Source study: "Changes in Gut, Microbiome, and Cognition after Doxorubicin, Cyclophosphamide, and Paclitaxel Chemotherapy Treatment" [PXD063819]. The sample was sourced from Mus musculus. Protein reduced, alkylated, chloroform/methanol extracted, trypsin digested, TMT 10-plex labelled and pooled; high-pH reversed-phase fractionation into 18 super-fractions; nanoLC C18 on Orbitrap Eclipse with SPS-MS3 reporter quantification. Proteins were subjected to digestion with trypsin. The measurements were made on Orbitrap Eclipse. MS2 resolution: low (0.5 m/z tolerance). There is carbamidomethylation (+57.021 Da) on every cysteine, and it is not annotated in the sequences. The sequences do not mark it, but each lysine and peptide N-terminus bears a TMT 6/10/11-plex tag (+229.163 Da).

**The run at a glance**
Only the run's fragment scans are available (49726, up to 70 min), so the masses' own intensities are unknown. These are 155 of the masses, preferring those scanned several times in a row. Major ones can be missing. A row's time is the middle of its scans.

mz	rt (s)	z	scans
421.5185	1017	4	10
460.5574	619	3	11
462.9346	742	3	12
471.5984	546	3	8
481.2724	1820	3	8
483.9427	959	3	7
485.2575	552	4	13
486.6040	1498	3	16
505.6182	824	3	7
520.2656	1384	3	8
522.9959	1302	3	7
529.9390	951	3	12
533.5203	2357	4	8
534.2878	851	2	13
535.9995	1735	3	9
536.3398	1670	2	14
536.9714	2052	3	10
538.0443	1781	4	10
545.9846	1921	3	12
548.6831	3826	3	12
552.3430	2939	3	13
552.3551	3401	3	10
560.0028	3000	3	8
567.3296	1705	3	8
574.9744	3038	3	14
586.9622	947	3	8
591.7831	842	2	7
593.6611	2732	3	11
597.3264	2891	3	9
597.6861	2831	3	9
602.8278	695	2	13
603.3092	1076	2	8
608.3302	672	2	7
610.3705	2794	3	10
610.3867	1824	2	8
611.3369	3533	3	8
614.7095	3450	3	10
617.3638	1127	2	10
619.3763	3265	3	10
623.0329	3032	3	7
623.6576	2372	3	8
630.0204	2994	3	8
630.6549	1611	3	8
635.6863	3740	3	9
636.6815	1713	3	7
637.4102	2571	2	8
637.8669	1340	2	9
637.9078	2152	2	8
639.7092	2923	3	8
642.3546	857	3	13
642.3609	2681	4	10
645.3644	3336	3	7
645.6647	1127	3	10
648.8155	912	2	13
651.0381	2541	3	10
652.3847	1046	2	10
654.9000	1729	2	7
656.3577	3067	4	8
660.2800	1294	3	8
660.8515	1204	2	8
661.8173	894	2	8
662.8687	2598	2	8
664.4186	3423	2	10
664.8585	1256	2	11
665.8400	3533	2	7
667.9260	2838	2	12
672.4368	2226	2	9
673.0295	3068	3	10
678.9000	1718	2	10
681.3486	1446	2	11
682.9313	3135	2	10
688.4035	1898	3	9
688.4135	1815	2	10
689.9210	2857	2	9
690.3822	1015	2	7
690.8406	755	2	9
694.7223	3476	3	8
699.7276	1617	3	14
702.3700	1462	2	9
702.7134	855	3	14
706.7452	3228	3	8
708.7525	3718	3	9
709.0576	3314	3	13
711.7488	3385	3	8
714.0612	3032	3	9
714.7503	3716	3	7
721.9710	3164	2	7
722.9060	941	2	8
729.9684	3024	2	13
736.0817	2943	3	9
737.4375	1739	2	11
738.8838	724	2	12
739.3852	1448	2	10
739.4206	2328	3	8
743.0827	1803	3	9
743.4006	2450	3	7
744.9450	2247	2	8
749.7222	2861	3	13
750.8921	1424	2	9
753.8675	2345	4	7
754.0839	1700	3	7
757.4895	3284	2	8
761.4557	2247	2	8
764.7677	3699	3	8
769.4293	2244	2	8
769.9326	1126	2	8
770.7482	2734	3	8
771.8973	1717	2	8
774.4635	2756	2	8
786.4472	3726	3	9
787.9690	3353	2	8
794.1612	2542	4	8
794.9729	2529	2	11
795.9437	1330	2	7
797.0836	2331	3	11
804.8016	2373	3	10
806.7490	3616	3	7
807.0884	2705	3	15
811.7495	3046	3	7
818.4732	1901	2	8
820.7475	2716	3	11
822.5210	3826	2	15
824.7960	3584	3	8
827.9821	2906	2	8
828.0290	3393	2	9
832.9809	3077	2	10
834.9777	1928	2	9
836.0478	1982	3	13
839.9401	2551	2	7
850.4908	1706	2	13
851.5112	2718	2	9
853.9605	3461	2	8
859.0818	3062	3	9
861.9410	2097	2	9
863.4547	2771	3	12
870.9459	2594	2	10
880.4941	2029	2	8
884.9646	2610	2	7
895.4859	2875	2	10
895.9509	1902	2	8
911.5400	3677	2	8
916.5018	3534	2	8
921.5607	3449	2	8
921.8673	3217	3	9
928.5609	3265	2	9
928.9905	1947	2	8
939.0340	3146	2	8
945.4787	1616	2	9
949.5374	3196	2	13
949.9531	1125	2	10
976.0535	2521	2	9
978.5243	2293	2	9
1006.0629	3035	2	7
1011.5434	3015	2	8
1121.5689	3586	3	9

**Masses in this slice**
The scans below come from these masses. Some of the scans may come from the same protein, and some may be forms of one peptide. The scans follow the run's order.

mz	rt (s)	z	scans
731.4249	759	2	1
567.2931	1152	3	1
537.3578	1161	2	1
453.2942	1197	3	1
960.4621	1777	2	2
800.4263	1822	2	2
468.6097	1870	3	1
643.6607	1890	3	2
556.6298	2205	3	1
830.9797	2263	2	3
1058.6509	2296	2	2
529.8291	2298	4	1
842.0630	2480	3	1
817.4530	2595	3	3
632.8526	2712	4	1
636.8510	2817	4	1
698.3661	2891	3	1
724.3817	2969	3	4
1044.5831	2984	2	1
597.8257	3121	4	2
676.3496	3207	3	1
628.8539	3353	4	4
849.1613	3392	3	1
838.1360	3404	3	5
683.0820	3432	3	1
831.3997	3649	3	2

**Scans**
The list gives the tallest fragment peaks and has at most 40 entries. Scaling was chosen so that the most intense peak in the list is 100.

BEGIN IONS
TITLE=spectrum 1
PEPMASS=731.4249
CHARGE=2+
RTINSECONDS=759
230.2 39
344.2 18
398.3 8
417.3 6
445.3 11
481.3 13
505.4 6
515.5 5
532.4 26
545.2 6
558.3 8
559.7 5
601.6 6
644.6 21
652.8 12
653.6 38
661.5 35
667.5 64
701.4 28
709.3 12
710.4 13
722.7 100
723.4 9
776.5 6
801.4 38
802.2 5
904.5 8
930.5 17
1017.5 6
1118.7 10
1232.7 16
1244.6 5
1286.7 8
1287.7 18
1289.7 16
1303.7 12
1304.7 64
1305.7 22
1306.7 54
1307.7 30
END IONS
Peptide call: NTLQDEKR
Estimated probability: 0.99
Annotation: 532.4 = y2, 661.5 = y3, 776.5 = y4, 904.5 = y5, 1017.5 = y6, 1118.7 = y7, 559.7 = y7^2+, 344.2 = b1, 445.3 = b2, 558.3 = b3, 801.4 = b5, 930.5 = b6, 1287.7 = b7, 515.5 = y2-17, 417.3 = a2, 644.6 = b7^2+ or y3-17, 722.7 = p-18^2+, 802.2 = b5 isotope

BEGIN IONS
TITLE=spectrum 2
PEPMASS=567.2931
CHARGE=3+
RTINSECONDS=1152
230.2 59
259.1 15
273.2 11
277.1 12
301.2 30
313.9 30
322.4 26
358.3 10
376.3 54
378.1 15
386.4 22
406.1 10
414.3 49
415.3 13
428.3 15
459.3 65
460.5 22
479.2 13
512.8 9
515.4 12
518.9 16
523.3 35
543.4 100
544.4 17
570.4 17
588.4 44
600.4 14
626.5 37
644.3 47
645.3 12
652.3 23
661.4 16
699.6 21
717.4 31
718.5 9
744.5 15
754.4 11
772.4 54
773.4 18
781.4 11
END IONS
Peptide call: ALETQM[Oxidation]EEM[Oxidation]K
Estimated probability: 0.99
Annotation: 376.3 = y1, 523.3 = y2, 652.3 = y3, 781.4 = y4, 301.2 = b1, 414.3 = b2, 543.4 = b3, 772.4 = b5, 358.3 = y1-18, 754.4 = b5-18, 273.2 = a1, 386.4 = a2, 515.4 = a3, 415.3 = b2 isotope, 544.4 = b3 isotope, 773.4 = b5 isotope

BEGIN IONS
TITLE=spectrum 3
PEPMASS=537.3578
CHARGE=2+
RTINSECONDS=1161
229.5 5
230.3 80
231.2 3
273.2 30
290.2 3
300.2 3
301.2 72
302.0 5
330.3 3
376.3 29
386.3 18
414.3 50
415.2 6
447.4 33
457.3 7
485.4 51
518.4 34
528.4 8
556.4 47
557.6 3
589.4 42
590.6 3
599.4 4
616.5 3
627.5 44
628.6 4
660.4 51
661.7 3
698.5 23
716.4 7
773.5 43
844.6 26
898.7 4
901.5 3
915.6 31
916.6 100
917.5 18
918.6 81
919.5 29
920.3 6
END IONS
Peptide call: ALAAAAK
Estimated probability: 0.99
Annotation: 376.3 = y1, 447.4 = y2, 518.4 = y3, 589.4 = y4, 660.4 = y5, 773.5 = y6, 301.2 = b1, 414.3 = b2, 485.4 = b3, 556.4 = b4, 627.5 = b5, 698.5 = b6, 273.2 = a1, 386.3 = a2, 457.3 = a3, 599.4 = a5, 415.2 = b2 isotope, 557.6 = b4 isotope, 590.6 = y4 isotope, 628.6 = b5 isotope

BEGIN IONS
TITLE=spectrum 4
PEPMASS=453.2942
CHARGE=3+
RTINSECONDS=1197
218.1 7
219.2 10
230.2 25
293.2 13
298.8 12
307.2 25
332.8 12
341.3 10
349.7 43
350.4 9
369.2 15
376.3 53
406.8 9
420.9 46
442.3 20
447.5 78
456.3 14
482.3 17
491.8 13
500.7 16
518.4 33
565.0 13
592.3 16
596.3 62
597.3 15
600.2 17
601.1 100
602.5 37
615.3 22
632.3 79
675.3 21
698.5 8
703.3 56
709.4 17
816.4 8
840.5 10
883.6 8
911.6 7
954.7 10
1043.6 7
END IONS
Relative to scan 3, this peptide measures about 284.16 Da heavier. Shared peaks include scan 3's y1 and y3. Shifted by that mass: scan 3's b2 to 698.5 (b4 here), b4 to 840.5 (b6 here), b5 to 911.6 (b7 here).
Peptide call: QRALAAAAK
Estimated probability: 0.95
Annotation: 376.3 = y1, 518.4 = y3, 500.7 = y8^2+, 293.2 = b3^2+, 698.5 = b4, 349.7 = b4^2+, 840.5 = b6, 420.9 = b6^2+, 911.6 = b7, 456.3 = b7^2+, 491.8 = b8^2+

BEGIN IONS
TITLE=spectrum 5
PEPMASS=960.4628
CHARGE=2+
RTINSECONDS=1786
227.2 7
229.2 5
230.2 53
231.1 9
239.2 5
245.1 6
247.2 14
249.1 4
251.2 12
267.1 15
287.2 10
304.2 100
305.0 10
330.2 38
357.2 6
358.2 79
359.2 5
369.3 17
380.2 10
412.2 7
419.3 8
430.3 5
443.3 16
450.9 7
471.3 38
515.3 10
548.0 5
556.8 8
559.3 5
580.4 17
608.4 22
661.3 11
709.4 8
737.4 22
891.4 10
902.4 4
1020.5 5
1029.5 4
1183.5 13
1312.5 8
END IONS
Peptide call: QLHEYETELEDER
Estimated probability: 0.99
Annotation: 304.2 = y2, 419.3 = y3, 661.3 = y5, 891.4 = y7, 1020.5 = y8, 1183.5 = y9, 1312.5 = y10, 358.2 = b1, 471.3 = b2, 608.4 = b3, 737.4 = b4, 1029.5 = b6, 515.3 = b6^2+, 287.2 = y2-17, 330.2 = a1, 443.3 = a2, 580.4 = a3, 709.4 = a4, 359.2 = b1 isotope

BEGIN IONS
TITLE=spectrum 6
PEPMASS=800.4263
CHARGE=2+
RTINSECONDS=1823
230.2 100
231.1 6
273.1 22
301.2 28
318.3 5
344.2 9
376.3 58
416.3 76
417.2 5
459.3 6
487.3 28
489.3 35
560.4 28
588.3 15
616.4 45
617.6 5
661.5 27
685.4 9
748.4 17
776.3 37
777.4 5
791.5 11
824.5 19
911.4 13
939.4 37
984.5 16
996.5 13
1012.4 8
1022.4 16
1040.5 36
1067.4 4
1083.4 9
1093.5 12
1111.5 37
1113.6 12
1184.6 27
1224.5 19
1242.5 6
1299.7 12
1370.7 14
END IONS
Peptide call: ADAECYTALK
Estimated probability: 0.99
Annotation: 376.3 = y1, 489.3 = y2, 560.4 = y3, 661.5 = y4, 824.5 = y5, 984.5 = y6, 1113.6 = y7, 1184.6 = y8, 1299.7 = y9, 301.2 = b1, 416.3 = b2, 487.3 = b3, 616.4 = b4, 776.3 = b5, 939.4 = b6, 1040.5 = b7, 1111.5 = b8, 1224.5 = b9, 1022.4 = b7-18, 1093.5 = b8-18, 273.1 = a1, 459.3 = a3, 588.3 = a4, 911.4 = a6, 1012.4 = a7, 791.5 = p-18^2+, 417.2 = b2 isotope, 617.6 = b4 isotope, 777.4 = b5 isotope

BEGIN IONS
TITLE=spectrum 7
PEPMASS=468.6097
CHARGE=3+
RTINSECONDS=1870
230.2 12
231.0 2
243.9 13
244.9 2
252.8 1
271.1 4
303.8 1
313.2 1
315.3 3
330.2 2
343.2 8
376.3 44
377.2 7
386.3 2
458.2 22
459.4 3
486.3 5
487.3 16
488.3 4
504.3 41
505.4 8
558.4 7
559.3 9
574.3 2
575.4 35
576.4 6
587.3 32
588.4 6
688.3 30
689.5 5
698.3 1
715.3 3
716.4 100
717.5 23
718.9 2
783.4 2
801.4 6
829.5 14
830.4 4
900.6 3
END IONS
Peptide call: LDEEIAQK
Estimated probability: 0.99
Annotation: 376.3 = y1, 504.3 = y2, 575.4 = y3, 688.3 = y4, 343.2 = b1, 458.2 = b2, 587.3 = b3, 716.4 = b4, 829.5 = b5, 900.6 = b6, 486.3 = y2-18, 487.3 = y2-17, 558.4 = y3-17, 315.3 = a1, 559.3 = a3, 377.2 = y1 isotope, 459.4 = b2 isotope, 488.3 = y2-17 isotope, 505.4 = y2 isotope, 576.4 = y3 isotope, 588.4 = b3 isotope, 689.5 = y4 isotope, 717.5 = b4 isotope, 830.4 = b5 isotope

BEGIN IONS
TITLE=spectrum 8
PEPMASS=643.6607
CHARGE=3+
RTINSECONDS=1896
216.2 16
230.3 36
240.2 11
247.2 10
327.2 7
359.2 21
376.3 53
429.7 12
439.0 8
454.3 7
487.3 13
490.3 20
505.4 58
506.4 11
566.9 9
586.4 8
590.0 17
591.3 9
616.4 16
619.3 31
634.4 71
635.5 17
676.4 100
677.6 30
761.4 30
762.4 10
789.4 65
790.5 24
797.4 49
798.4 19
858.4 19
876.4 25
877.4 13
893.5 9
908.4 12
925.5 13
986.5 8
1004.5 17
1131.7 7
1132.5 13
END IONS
Peptide call: EMEGLSQQYEEK
Estimated probability: 0.99
Annotation: 376.3 = y1, 505.4 = y2, 634.4 = y3, 797.4 = y4, 925.5 = y5, 359.2 = b1, 490.3 = b2, 619.3 = b3, 676.4 = b4, 789.4 = b5, 876.4 = b6, 439.0 = b6^2+, 1004.5 = b7, 1132.5 = b8, 566.9 = b8^2+, 487.3 = y2-18, 616.4 = y3-18, 908.4 = y5-17, 454.3 = y5-18^2+, 858.4 = b6-18, 429.7 = b6-18^2+, 986.5 = b7-18, 591.3 = a3, 761.4 = a5, 506.4 = y2 isotope, 635.5 = y3 isotope, 790.5 = b5 isotope, 798.4 = y4 isotope, 877.4 = b6 isotope

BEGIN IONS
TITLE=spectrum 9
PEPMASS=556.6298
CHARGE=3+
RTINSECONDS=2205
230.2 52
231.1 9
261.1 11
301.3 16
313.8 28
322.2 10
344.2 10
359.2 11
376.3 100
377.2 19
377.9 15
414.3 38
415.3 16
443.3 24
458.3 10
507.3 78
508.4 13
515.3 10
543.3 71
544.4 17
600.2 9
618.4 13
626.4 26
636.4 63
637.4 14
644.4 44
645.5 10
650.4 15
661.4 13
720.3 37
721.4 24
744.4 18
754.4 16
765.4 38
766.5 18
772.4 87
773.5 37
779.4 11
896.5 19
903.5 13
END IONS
Relative to scan 2, the neutral mass is about 31.99 Da lighter. Shared peaks include that scan's b1, b2, b3, b5 and y1.
Peptide call: ALETQMEEMK
Estimated probability: 0.99
Annotation: 376.3 = y1, 507.3 = y2, 636.4 = y3, 765.4 = y4, 896.5 = y5, 301.3 = b1, 414.3 = b2, 543.3 = b3, 644.4 = b4, 772.4 = b5, 903.5 = b6, 359.2 = y1-17, 618.4 = y3-18, 626.4 = b4-18, 377.9 = b5-18^2+, 443.3 = b6-18^2+, 515.3 = a3, 377.2 = y1 isotope, 508.4 = y2 isotope, 544.4 = b3 isotope, 637.4 = y3 isotope, 645.5 = b4 isotope, 766.5 = y4 isotope, 773.5 = b5 isotope

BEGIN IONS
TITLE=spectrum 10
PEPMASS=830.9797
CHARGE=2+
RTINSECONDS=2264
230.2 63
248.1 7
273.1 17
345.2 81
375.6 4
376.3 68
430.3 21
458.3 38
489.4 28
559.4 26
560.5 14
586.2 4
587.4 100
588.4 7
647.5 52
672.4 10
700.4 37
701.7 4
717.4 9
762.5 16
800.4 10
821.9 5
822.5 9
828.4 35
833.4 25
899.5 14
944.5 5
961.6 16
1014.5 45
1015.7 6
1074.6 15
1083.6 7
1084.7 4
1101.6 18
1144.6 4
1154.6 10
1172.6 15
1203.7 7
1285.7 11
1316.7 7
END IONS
Peptide call: DLELQADSAIK
Estimated probability: 0.99
Annotation: 376.3 = y1, 489.4 = y2, 647.5 = y4, 762.5 = y5, 833.4 = y6, 961.6 = y7, 1074.6 = y8, 1203.7 = y9, 1316.7 = y10, 345.2 = b1, 458.3 = b2, 587.4 = b3, 700.4 = b4, 828.4 = b5, 899.5 = b6, 1014.5 = b7, 1101.6 = b8, 1172.6 = b9, 1285.7 = b10, 944.5 = y7-17, 1083.6 = b8-18, 1154.6 = b9-18, 430.3 = a2, 559.4 = a3, 672.4 = a4, 800.4 = a5, 1144.6 = a9, 821.9 = p-18^2+, 588.4 = b3 isotope, 1015.7 = b7 isotope

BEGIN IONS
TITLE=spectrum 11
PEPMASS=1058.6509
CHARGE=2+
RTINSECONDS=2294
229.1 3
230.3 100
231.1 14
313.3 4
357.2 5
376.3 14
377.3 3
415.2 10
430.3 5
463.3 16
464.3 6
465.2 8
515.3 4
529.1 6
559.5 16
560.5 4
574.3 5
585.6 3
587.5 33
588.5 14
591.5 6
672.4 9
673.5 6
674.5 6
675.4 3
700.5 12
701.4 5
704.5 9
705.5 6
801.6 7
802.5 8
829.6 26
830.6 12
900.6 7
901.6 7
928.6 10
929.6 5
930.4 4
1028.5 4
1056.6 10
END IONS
Peptide call: KLEVQLQDLQSK
Estimated probability: 0.99
Annotation: 376.3 = y1, 463.3 = y2, 591.5 = y3, 704.5 = y4, 587.5 = b1, 700.5 = b2, 829.6 = b3, 928.6 = b4, 1056.6 = b5, 574.3 = y3-17, 802.5 = y5-17, 465.2 = y6-18^2+, 559.5 = a1, 801.6 = a3, 900.6 = a4, 377.3 = y1 isotope, 464.3 = y2 isotope, 588.5 = b1 isotope, 701.4 = b2 isotope, 830.6 = b3 isotope

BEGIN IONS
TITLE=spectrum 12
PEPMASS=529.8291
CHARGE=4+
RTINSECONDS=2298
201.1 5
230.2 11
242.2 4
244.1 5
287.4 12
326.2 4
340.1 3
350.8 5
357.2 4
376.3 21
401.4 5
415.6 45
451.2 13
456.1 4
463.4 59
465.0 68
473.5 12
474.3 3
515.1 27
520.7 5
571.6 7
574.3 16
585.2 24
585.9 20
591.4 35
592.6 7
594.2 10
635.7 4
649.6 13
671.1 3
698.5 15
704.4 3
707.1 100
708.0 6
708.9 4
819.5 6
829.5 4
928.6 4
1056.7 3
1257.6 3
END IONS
The same neutral mass as scan 11, in a different charge state and at about the same time. Shared peaks include that scan's b3, b4, b5, y1, y2, y3 and y4.
Peptide call: KLEVQLQDLQSK
Estimated probability: 0.99
Annotation: 376.3 = y1, 463.4 = y2, 591.4 = y3, 704.4 = y4, 819.5 = y5, 350.8 = b2^2+, 829.5 = b3, 415.6 = b3^2+, 928.6 = b4, 465.0 = b4^2+, 1056.7 = b5, 585.2 = b6^2+, 649.6 = b7^2+, 707.1 = b8^2+, 574.3 = y3-17, 592.6 = y3 isotope

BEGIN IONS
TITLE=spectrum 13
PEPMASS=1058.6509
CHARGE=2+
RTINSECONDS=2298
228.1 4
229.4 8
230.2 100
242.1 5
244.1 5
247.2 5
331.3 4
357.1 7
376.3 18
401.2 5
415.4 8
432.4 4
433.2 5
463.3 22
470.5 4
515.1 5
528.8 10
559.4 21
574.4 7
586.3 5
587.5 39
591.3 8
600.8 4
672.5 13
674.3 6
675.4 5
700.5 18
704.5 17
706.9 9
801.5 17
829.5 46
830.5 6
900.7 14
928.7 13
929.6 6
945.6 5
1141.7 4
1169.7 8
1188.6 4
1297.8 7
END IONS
The same precursor as scan 11 and at about the same time. The peaks in common include scan 11's b1, b2, b3, b4, y1, y2, y3 and y4.
Peptide call: KLEVQLQDLQSK
Estimated probability: 0.99
Annotation: 376.3 = y1, 463.3 = y2, 591.3 = y3, 704.5 = y4, 1188.6 = y8, 587.5 = b1, 700.5 = b2, 829.5 = b3, 928.7 = b4, 1169.7 = b6, 1297.8 = b7, 706.9 = b8^2+, 574.4 = y3-17, 559.4 = a1, 672.5 = a2, 801.5 = a3, 900.7 = a4, 1141.7 = a6, 830.5 = b3 isotope

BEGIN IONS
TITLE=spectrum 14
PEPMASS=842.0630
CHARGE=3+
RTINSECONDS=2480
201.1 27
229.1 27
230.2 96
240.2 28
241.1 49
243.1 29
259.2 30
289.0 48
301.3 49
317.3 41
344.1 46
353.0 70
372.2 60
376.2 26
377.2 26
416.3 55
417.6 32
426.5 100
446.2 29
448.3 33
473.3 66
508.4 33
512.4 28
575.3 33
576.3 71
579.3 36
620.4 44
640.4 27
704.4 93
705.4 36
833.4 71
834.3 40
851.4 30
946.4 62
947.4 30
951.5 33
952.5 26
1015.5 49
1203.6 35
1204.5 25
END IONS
Peptide call: M[Oxidation]AQQM[Oxidation]LDLEEQLEEEEAAR
Estimated probability: 0.99
Annotation: 317.3 = y3, 446.2 = y4, 575.3 = y5, 833.4 = y7, 946.4 = y8, 1203.6 = y10, 448.3 = b2, 576.3 = b3, 851.4 = b5, 229.1 = y2-17, 704.4 = b4 or y6, 834.3 = y7 isotope, 947.4 = y8 isotope, 1204.5 = y10 isotope

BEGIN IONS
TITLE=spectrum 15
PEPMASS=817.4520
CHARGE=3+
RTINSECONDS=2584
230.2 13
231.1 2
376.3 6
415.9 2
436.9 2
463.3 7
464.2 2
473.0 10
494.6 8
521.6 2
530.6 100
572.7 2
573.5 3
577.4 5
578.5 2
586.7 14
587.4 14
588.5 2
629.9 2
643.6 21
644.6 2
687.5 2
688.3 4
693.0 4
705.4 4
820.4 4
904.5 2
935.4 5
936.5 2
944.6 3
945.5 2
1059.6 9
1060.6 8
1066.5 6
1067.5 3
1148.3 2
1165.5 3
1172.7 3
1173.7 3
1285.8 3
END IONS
Peptide call: KLEDDILVMDDQNSK
Estimated probability: 0.99
Annotation: 376.3 = y1, 463.3 = y2, 577.4 = y3, 705.4 = y4, 820.4 = y5, 935.4 = y6, 1066.5 = y7, 1165.5 = y8, 587.4 = b1, 944.6 = b4, 473.0 = b4^2+, 1059.6 = b5, 530.6 = b5^2+, 1172.7 = b6, 586.7 = b6^2+, 1285.8 = b7, 643.6 = b7^2+, 693.0 = b8^2+, 464.2 = y2 isotope, 578.5 = y3 isotope, 588.5 = b1 isotope, 936.5 = y6 isotope, 945.5 = b4 isotope, 1060.6 = b5 isotope, 1067.5 = y7 isotope, 1173.7 = b6 isotope

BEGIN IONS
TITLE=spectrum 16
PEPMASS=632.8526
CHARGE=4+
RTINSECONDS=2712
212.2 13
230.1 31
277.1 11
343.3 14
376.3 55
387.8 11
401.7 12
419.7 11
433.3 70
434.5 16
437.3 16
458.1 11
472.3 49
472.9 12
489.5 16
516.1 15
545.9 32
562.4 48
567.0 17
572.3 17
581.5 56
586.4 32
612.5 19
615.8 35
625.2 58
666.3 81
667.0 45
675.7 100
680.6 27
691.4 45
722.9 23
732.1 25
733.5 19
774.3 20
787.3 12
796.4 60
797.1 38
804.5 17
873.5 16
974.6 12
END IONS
Peptide call: KLQDFASTIEVM[Oxidation]EEGK
Estimated probability: 0.99
Annotation: 376.3 = y1, 433.3 = y2, 562.4 = y3, 691.4 = y4, 419.7 = y5^2+, 472.3 = b4^2+, 545.9 = b5^2+, 625.2 = b7^2+, 675.7 = b8^2+, 732.1 = b9^2+, 796.4 = b10^2+, 722.9 = b9-18^2+, 581.5 = b6^2+ or y8-18^2+, 434.5 = y2 isotope

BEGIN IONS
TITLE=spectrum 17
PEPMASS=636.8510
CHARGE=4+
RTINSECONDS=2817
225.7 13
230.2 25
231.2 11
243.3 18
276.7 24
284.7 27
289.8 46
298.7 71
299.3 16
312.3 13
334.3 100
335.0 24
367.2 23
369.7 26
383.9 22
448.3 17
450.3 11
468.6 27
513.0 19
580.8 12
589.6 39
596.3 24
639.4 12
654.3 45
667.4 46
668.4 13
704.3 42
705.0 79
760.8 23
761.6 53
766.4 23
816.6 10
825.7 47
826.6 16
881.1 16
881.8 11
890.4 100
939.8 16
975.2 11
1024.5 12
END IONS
Peptide call: HTQAVEELTEQLEQFKR
Estimated probability: 0.99
Annotation: 589.6 = y7^2+, 654.3 = y8^2+, 704.3 = y9^2+, 760.8 = y10^2+, 825.7 = y11^2+, 890.4 = y12^2+, 939.8 = y13^2+, 975.2 = y14^2+, 367.2 = b1, 596.3 = b3, 298.7 = b3^2+, 667.4 = b4, 334.3 = b4^2+, 766.4 = b5, 383.9 = b5^2+, 448.3 = b6^2+, 1024.5 = b7, 513.0 = b7^2+, 816.6 = y11-18^2+, 881.1 = y12-18^2+, 450.3 = b2-18, 639.4 = a4, 668.4 = b4 isotope

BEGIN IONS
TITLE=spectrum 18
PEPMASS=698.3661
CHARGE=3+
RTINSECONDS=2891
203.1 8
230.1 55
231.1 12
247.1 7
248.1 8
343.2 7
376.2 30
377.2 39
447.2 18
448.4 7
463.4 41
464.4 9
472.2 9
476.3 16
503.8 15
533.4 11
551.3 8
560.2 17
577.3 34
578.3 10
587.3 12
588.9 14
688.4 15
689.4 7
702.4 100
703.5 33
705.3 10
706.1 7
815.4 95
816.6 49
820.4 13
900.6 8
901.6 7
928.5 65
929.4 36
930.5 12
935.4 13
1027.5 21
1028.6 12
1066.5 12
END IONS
Compared with scan 15, this peptide measures about 357.26 Da lighter. The peaks in common include that scan's y1, y2, y3, y4, y5, y6 and y7. Shifted by that mass: that scan's b4 to 587.3 (b3 here), b5 to 702.4 (b4 here), b6 to 815.4 (b5 here), b7 to 928.5 (b6 here).
Peptide call: LEDDILVMDDQNSK
Estimated probability: 0.99
Annotation: 376.2 = y1, 463.4 = y2, 577.3 = y3, 705.3 = y4, 820.4 = y5, 935.4 = y6, 1066.5 = y7, 343.2 = b1, 472.2 = b2, 587.3 = b3, 702.4 = b4, 815.4 = b5, 928.5 = b6, 1027.5 = b7, 560.2 = y3-17, 688.4 = y4-17, 900.6 = a6, 464.4 = y2 isotope, 578.3 = y3 isotope, 689.4 = y4-17 isotope, 703.5 = b4 isotope, 816.6 = b5 isotope, 929.4 = b6 isotope, 1028.6 = b7 isotope

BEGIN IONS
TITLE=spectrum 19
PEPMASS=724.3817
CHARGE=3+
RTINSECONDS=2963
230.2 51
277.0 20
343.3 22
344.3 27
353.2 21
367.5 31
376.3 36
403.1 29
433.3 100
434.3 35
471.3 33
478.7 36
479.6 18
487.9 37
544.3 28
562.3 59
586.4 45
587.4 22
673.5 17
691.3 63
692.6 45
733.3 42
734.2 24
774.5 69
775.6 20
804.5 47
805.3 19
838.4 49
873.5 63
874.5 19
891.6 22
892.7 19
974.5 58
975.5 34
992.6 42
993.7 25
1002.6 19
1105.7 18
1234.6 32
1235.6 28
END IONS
Relative to scan 16, this peptide measures about 357.26 Da lighter. Recurring here: that scan's y1, y2, y3 and y4.
Peptide call: LQDFASTIEVM[Oxidation]EEGK
Estimated probability: 0.99
Annotation: 376.3 = y1, 433.3 = y2, 562.3 = y3, 691.3 = y4, 838.4 = y5, 343.3 = b1, 471.3 = b2, 586.4 = b3, 733.3 = b4, 804.5 = b5, 891.6 = b6, 992.6 = b7, 1105.7 = b8, 1234.6 = b9, 873.5 = b6-18, 974.5 = b7-18, 487.9 = b7-18^2+, 544.3 = y3-18 or b8-18^2+, 434.3 = y2 isotope, 587.4 = b3 isotope, 734.2 = b4 isotope, 805.3 = b5 isotope, 874.5 = b6-18 isotope, 975.5 = b7-18 isotope, 993.7 = b7 isotope, 1235.6 = b9 isotope

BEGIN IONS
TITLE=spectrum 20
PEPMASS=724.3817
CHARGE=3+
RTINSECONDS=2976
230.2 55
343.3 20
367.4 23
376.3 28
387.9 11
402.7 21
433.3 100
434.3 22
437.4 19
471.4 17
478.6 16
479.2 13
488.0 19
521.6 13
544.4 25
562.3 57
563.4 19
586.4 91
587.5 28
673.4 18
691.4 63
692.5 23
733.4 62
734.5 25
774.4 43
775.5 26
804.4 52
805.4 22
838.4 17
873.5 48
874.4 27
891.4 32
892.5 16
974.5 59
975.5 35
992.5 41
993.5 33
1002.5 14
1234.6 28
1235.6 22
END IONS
Same precursor as scan 19 and at about the same time. Shared peaks include that scan's b6, b7, b9, y1, y2, y3, y4 and y5.
Peptide call: LQDFASTIEVM[Oxidation]EEGK
Estimated probability: 0.99
Annotation: 376.3 = y1, 433.3 = y2, 562.3 = y3, 691.4 = y4, 838.4 = y5, 343.3 = b1, 471.4 = b2, 586.4 = b3, 733.4 = b4, 367.4 = b4^2+, 804.4 = b5, 402.7 = b5^2+, 891.4 = b6, 992.5 = b7, 1234.6 = b9, 673.4 = y4-18, 873.5 = b6-18, 974.5 = b7-18, 488.0 = b7-18^2+, 544.4 = b8-18^2+ or y3-18, 434.3 = y2 isotope, 563.4 = y3 isotope, 587.5 = b3 isotope, 692.5 = y4 isotope, 734.5 = b4 isotope, 874.4 = b6-18 isotope, 892.5 = b6 isotope, 975.5 = b7-18 isotope, 993.5 = b7 isotope, 1235.6 = b9 isotope

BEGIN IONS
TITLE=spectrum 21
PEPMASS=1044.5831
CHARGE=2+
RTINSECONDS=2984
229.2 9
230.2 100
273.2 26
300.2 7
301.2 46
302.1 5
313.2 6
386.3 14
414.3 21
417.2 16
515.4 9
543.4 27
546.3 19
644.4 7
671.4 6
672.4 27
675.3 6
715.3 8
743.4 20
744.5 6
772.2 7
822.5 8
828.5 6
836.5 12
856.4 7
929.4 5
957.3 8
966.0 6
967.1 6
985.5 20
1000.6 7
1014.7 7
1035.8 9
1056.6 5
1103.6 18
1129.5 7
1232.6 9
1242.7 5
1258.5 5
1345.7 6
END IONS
Peptide call: ALEEALEAKEELER
Estimated probability: 0.99
Annotation: 417.2 = y3, 546.3 = y4, 675.3 = y5, 1103.6 = y7, 1232.6 = y8, 1345.7 = y9, 301.2 = b1, 414.3 = b2, 543.4 = b3, 672.4 = b4, 743.4 = b5, 856.4 = b6, 985.5 = b7, 1056.6 = b8, 836.5 = b11^2+, 273.2 = a1, 386.3 = a2, 515.4 = a3, 644.4 = a4, 715.3 = a5, 828.5 = a6, 1035.8 = p-18^2+, 744.5 = b5 isotope

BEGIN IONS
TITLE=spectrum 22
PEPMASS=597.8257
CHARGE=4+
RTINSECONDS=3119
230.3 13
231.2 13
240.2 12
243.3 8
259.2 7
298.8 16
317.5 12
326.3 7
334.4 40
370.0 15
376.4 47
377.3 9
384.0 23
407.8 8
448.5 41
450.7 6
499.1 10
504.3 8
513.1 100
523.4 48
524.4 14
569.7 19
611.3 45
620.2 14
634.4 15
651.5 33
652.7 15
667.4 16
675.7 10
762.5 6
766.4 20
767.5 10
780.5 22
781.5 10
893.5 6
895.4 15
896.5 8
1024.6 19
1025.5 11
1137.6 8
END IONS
Relative to scan 17, this peptide measures about 156.10 Da lighter. Shared peaks include that scan's b3^2+, b4, b4^2+, b5, b5^2+, b6^2+, b7 and b7^2+.
Peptide call: HTQAVEELTEQLEQFK
Estimated probability: 0.99
Annotation: 376.4 = y1, 523.4 = y2, 651.5 = y3, 326.3 = y3^2+, 780.5 = y4, 893.5 = y5, 298.8 = b3^2+, 667.4 = b4, 334.4 = b4^2+, 766.4 = b5, 384.0 = b5^2+, 895.4 = b6, 448.5 = b6^2+, 1024.6 = b7, 513.1 = b7^2+, 1137.6 = b8, 569.7 = b8^2+, 620.2 = b9^2+, 634.4 = y3-17, 762.5 = y4-18, 377.3 = y1 isotope, 524.4 = y2 isotope, 767.5 = b5 isotope, 781.5 = y4 isotope, 896.5 = b6 isotope, 1025.5 = b7 isotope

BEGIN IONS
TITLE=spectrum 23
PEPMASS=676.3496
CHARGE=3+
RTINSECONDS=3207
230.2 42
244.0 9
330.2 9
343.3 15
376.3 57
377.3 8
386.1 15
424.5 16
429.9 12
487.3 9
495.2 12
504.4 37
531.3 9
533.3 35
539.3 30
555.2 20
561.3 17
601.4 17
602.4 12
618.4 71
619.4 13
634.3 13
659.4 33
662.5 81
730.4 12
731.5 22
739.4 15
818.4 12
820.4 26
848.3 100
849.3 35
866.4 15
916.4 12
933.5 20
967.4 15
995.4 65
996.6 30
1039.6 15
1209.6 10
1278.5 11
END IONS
Peptide call: DIPNM[Oxidation]FMDSAGGLGK
Estimated probability: 0.70
Could also be: DIPNMFM[Oxidation]DSAGGLGK, 0.20
Same sequence; the site is what is uncertain.
Annotation, assuming the first: 376.3 = y1, 731.5 = y6, 818.4 = y7, 933.5 = y8, 533.3 = y9^2+, 555.2 = b3, 1209.6 = b8, 916.4 = y8-17, 1278.5 = b9-18, 377.3 = y1 isotope

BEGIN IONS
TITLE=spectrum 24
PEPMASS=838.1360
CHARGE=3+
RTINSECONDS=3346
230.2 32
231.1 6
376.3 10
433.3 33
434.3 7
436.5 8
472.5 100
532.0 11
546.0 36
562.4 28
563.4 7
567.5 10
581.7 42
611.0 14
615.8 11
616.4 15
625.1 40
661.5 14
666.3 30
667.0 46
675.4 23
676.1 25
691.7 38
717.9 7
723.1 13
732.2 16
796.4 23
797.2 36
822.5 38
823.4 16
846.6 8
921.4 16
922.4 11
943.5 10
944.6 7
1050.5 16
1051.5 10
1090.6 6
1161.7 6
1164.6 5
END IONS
Compared with scan 16, the neutral mass is about 16.00 Da lighter. Shared peaks include scan 16's b5^2+, b7^2+, b8^2+, b9^2+, b10^2+, y1, y2 and y3.
Peptide call: KLQDFASTIEVMEEGK
Estimated probability: 0.99
Annotation: 376.3 = y1, 433.3 = y2, 562.4 = y3, 822.5 = y5, 921.4 = y6, 1050.5 = y7, 943.5 = b4, 472.5 = b4^2+, 1090.6 = b5, 546.0 = b5^2+, 1161.7 = b6, 625.1 = b7^2+, 675.4 = b8^2+, 732.2 = b9^2+, 796.4 = b10^2+, 723.1 = b9-18^2+, 434.3 = y2 isotope, 563.4 = y3 isotope, 823.4 = y5 isotope, 922.4 = y6 isotope, 944.6 = b4 isotope, 1051.5 = y7 isotope

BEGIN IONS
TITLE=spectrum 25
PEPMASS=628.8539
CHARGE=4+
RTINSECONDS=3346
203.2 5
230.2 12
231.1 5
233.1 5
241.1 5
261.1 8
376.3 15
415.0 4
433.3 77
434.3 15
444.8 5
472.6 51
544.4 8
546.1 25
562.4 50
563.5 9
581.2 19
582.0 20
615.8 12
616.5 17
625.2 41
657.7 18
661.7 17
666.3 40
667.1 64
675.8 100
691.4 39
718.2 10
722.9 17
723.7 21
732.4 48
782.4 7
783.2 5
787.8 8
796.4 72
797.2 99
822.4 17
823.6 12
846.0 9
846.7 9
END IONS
The same neutral mass as scan 24, in a different charge state and at about the same time. Recurring here: that scan's b7^2+, b8^2+, b9^2+, b10^2+, y1, y2, y3 and y5.
Peptide call: KLQDFASTIEVMEEGK
Estimated probability: 0.99
Annotation: 376.3 = y1, 433.3 = y2, 562.4 = y3, 691.4 = y4, 822.4 = y5, 415.0 = b3^2+, 472.6 = b4^2+, 546.1 = b5^2+, 625.2 = b7^2+, 675.8 = b8^2+, 732.4 = b9^2+, 796.4 = b10^2+, 846.0 = b11^2+, 544.4 = y3-18, 722.9 = b9-18^2+, 434.3 = y2 isotope, 563.5 = y3 isotope

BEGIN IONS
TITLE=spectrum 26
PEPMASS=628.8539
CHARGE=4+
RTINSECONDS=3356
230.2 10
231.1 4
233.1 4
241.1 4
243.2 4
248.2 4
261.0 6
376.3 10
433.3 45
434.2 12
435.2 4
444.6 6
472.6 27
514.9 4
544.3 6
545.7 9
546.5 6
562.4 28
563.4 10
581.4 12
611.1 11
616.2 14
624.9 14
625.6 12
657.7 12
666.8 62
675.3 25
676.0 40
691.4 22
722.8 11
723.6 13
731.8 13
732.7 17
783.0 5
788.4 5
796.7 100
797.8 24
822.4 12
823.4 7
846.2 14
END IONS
Same precursor as scan 25 and at about the same time. Shared peaks include scan 25's b4^2+, b10^2+, b11^2+, y1, y2, y3, y4 and y5.
Peptide call: KLQDFASTIEVMEEGK
Estimated probability: 0.99
Annotation: 376.3 = y1, 433.3 = y2, 562.4 = y3, 691.4 = y4, 822.4 = y5, 472.6 = b4^2+, 581.4 = b6^2+, 675.3 = b8^2+, 731.8 = b9^2+, 796.7 = b10^2+, 846.2 = b11^2+, 544.3 = y3-18, 434.2 = y2 isotope, 563.4 = y3 isotope, 823.4 = y5 isotope

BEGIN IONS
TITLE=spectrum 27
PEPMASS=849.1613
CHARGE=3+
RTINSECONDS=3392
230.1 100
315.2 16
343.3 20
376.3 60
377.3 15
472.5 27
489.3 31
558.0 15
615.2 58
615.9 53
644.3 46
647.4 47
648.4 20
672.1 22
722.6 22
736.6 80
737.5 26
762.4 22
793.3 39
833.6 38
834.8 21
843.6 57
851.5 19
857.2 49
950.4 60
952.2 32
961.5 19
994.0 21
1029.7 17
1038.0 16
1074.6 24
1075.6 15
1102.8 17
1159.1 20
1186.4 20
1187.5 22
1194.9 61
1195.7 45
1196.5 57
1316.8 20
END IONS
Against scan 10, the neutral mass is about 884.52 Da heavier. The peaks in common include scan 10's y1, y2, y4, y5, y6, y7, y8 and y10.
Peptide call: LEGDLKDLELQADSAIK
Estimated probability: 0.99
Annotation: 376.3 = y1, 489.3 = y2, 647.4 = y4, 762.4 = y5, 833.6 = y6, 961.5 = y7, 1074.6 = y8, 1316.8 = y10, 1038.0 = y15^2+, 343.3 = b1, 644.3 = b4, 558.0 = b6^2+, 615.2 = b7^2+, 672.1 = b8^2+, 736.6 = b9^2+, 793.3 = b10^2+, 857.2 = b11^2+, 950.4 = b13^2+, 994.0 = b14^2+, 315.2 = a1, 377.3 = y1 isotope, 648.4 = y4 isotope, 834.8 = y6 isotope, 1075.6 = y8 isotope

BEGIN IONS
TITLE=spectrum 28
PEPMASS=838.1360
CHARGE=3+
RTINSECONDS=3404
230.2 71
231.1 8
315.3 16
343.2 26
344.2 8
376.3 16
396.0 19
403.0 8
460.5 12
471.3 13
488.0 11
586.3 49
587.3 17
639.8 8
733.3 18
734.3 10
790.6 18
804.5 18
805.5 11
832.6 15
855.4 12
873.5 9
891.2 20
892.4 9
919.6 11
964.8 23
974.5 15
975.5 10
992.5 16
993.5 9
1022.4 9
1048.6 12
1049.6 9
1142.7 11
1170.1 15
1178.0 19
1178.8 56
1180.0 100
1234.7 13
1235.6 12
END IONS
Relative to scan 19, this peptide measures about 341.26 Da heavier. The peaks in common include that scan's b1, b2, b3, b5, b7, b9 and y1.
Peptide call: LQDFASTIEVMEEGKK
Estimated probability: 0.99
Annotation: 376.3 = y1, 790.6 = y3, 396.0 = y3^2+, 919.6 = y4, 460.5 = y4^2+, 1048.6 = y5, 639.8 = y7^2+, 855.4 = y11^2+, 343.2 = b1, 471.3 = b2, 586.3 = b3, 804.5 = b5, 403.0 = b5^2+, 992.5 = b7, 1234.7 = b9, 873.5 = b6-18, 974.5 = b7-18, 315.3 = a1, 733.3 = b4 or b11^2+, 587.3 = b3 isotope, 805.5 = b5 isotope, 993.5 = b7 isotope, 1049.6 = y5 isotope, 1235.6 = b9 isotope

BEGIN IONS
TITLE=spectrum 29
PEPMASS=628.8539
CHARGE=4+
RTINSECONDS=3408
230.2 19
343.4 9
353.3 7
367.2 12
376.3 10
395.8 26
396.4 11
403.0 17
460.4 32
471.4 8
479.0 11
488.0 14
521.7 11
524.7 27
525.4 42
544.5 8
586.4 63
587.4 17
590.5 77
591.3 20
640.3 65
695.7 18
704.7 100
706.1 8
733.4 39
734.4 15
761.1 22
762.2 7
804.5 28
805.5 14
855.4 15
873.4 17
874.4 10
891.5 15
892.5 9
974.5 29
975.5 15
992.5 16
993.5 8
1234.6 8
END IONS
Same neutral mass as scan 28, in a different charge state and at about the same time. The peaks in common include that scan's b5^2+, b7, b9, y1, y3^2+, y4^2+, y7^2+ and y11^2+.
Peptide call: LQDFASTIEVMEEGKK
Estimated probability: 0.99
Annotation: 376.3 = y1, 395.8 = y3^2+, 460.4 = y4^2+, 590.5 = y6^2+, 640.3 = y7^2+, 704.7 = y8^2+, 761.1 = y9^2+, 855.4 = y11^2+, 343.4 = b1, 471.4 = b2, 586.4 = b3, 804.5 = b5, 403.0 = b5^2+, 891.5 = b6, 992.5 = b7, 1234.6 = b9, 873.4 = b6-18, 974.5 = b7-18, 544.5 = b8-18^2+, 367.2 = y2^2+ or b4^2+, 733.4 = b4 or y2, 587.4 = b3 isotope, 805.5 = b5 isotope, 892.5 = b6 isotope, 993.5 = b7 isotope

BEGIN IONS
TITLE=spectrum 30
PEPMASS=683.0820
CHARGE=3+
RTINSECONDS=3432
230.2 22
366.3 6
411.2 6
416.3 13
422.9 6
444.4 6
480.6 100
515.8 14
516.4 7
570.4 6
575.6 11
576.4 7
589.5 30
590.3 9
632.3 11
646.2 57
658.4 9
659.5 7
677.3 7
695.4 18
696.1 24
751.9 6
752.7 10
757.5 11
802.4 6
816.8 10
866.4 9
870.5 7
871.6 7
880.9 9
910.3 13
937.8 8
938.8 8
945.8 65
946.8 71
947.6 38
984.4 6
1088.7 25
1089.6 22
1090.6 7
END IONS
Peptide call: SGKLDAFLVLEQLR
Estimated probability: 0.99
Annotation: 416.3 = y3, 658.4 = y5, 757.5 = y6, 870.5 = y7, 1088.7 = y9, 866.4 = y13^2+, 366.3 = b3^2+, 422.9 = b4^2+, 480.6 = b5^2+, 515.8 = b6^2+, 589.5 = b7^2+, 646.2 = b8^2+, 695.4 = b9^2+, 751.9 = b10^2+, 816.8 = b11^2+, 880.9 = b12^2+, 677.3 = p-18^3+, 1089.6 = y9 isotope

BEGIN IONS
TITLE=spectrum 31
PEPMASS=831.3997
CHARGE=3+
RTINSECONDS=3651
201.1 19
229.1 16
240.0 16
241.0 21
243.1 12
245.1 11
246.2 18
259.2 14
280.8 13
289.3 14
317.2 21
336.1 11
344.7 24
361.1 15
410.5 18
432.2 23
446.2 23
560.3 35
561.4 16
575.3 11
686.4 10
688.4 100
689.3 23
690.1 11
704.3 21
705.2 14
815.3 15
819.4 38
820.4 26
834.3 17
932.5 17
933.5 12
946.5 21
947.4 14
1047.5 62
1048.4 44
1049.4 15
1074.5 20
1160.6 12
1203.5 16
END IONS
Against scan 14, the neutral mass is about 31.99 Da lighter. Shared peaks include scan 14's y3, y4, y5, y8 and y10. Moved by the same mass: scan 14's b5 to 819.4.
Peptide call: MAQQMLDLEEQLEEEEAAR
Estimated probability: 0.99
Annotation: 246.2 = y2, 317.2 = y3, 446.2 = y4, 575.3 = y5, 704.3 = y6, 946.5 = y8, 1074.5 = y9, 1203.5 = y10, 361.1 = b1, 432.2 = b2, 560.3 = b3, 280.8 = b3^2+, 688.4 = b4, 819.4 = b5, 932.5 = b6, 1047.5 = b7, 1160.6 = b8, 229.1 = y2-17, 815.3 = y7-18, 561.4 = b3 isotope, 689.3 = b4 isotope, 820.4 = b5 isotope, 933.5 = b6 isotope, 947.4 = y8 isotope, 1048.4 = b7 isotope

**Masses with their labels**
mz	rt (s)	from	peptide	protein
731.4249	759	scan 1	NTLQDEKR	Myh11
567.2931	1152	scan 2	ALETQM[Oxidation]EEM[Oxidation]K	Myh11
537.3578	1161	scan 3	ALAAAAK	Myh11
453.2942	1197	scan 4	QRALAAAAK	Myh11
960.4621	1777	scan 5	QLHEYETELEDER	Myh11
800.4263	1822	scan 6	ADAECYTALK	Erlin2
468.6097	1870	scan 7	LDEEIAQK	Myh11
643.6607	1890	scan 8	EMEGLSQQYEEK	Myh11
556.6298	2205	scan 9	ALETQMEEMK	Myh11
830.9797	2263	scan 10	DLELQADSAIK	Myh11
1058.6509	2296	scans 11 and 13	KLEVQLQDLQSK	Myh11
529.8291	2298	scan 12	KLEVQLQDLQSK	Myh11
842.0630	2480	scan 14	M[Oxidation]AQQM[Oxidation]LDLEEQLEEEEAAR	Myh11
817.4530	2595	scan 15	KLEDDILVMDDQNSK	Myh11
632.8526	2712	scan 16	KLQDFASTIEVM[Oxidation]EEGK	Myh11
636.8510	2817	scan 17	HTQAVEELTEQLEQFKR	Myh11
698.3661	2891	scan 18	LEDDILVMDDQNSK	Myh11
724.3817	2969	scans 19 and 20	LQDFASTIEVM[Oxidation]EEGK	Myh11
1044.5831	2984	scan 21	ALEEALEAKEELER	Myh11
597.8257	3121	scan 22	HTQAVEELTEQLEQFK	Myh11
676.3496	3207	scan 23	DIPNM[Oxidation]FMDSAGGLGK (site uncertain)	Erlin2
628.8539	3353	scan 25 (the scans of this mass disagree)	KLQDFASTIEVMEEGK	Myh11
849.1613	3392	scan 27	LEGDLKDLELQADSAIK	Myh11
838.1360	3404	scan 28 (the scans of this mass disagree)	LQDFASTIEVMEEGKK	Myh11
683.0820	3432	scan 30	SGKLDAFLVLEQLR	Myh11
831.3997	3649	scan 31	MAQQMLDLEEQLEEEEAAR	Myh11

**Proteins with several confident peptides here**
- Scans 1, 2, 3, 4, 5, 7, 8, 9, 10, 11, 12, 13, 14, 15, 16, 17, 18, 19, 20, 21, 22, 24, 25, 26, 27, 28, 29, 30 and 31: 20 peptides of Myosin-11 (Myh11, O08638). These scans cover residues 687-700, 948-966, 982-996, 1099-1106, 1201-1217, 1256-1267, 1379-1395, 1400-1411, 1491-1504, 1536-1545, 1597-1609, 1611-1619, 1622-1638 and 1725-1732 of its 1972 residues.
- Scans 6 and 23: 2 peptides of Erlin-2 (Erlin2, Q8BFZ9). These scans cover residues 258-267 and 300-314 of its 340 residues.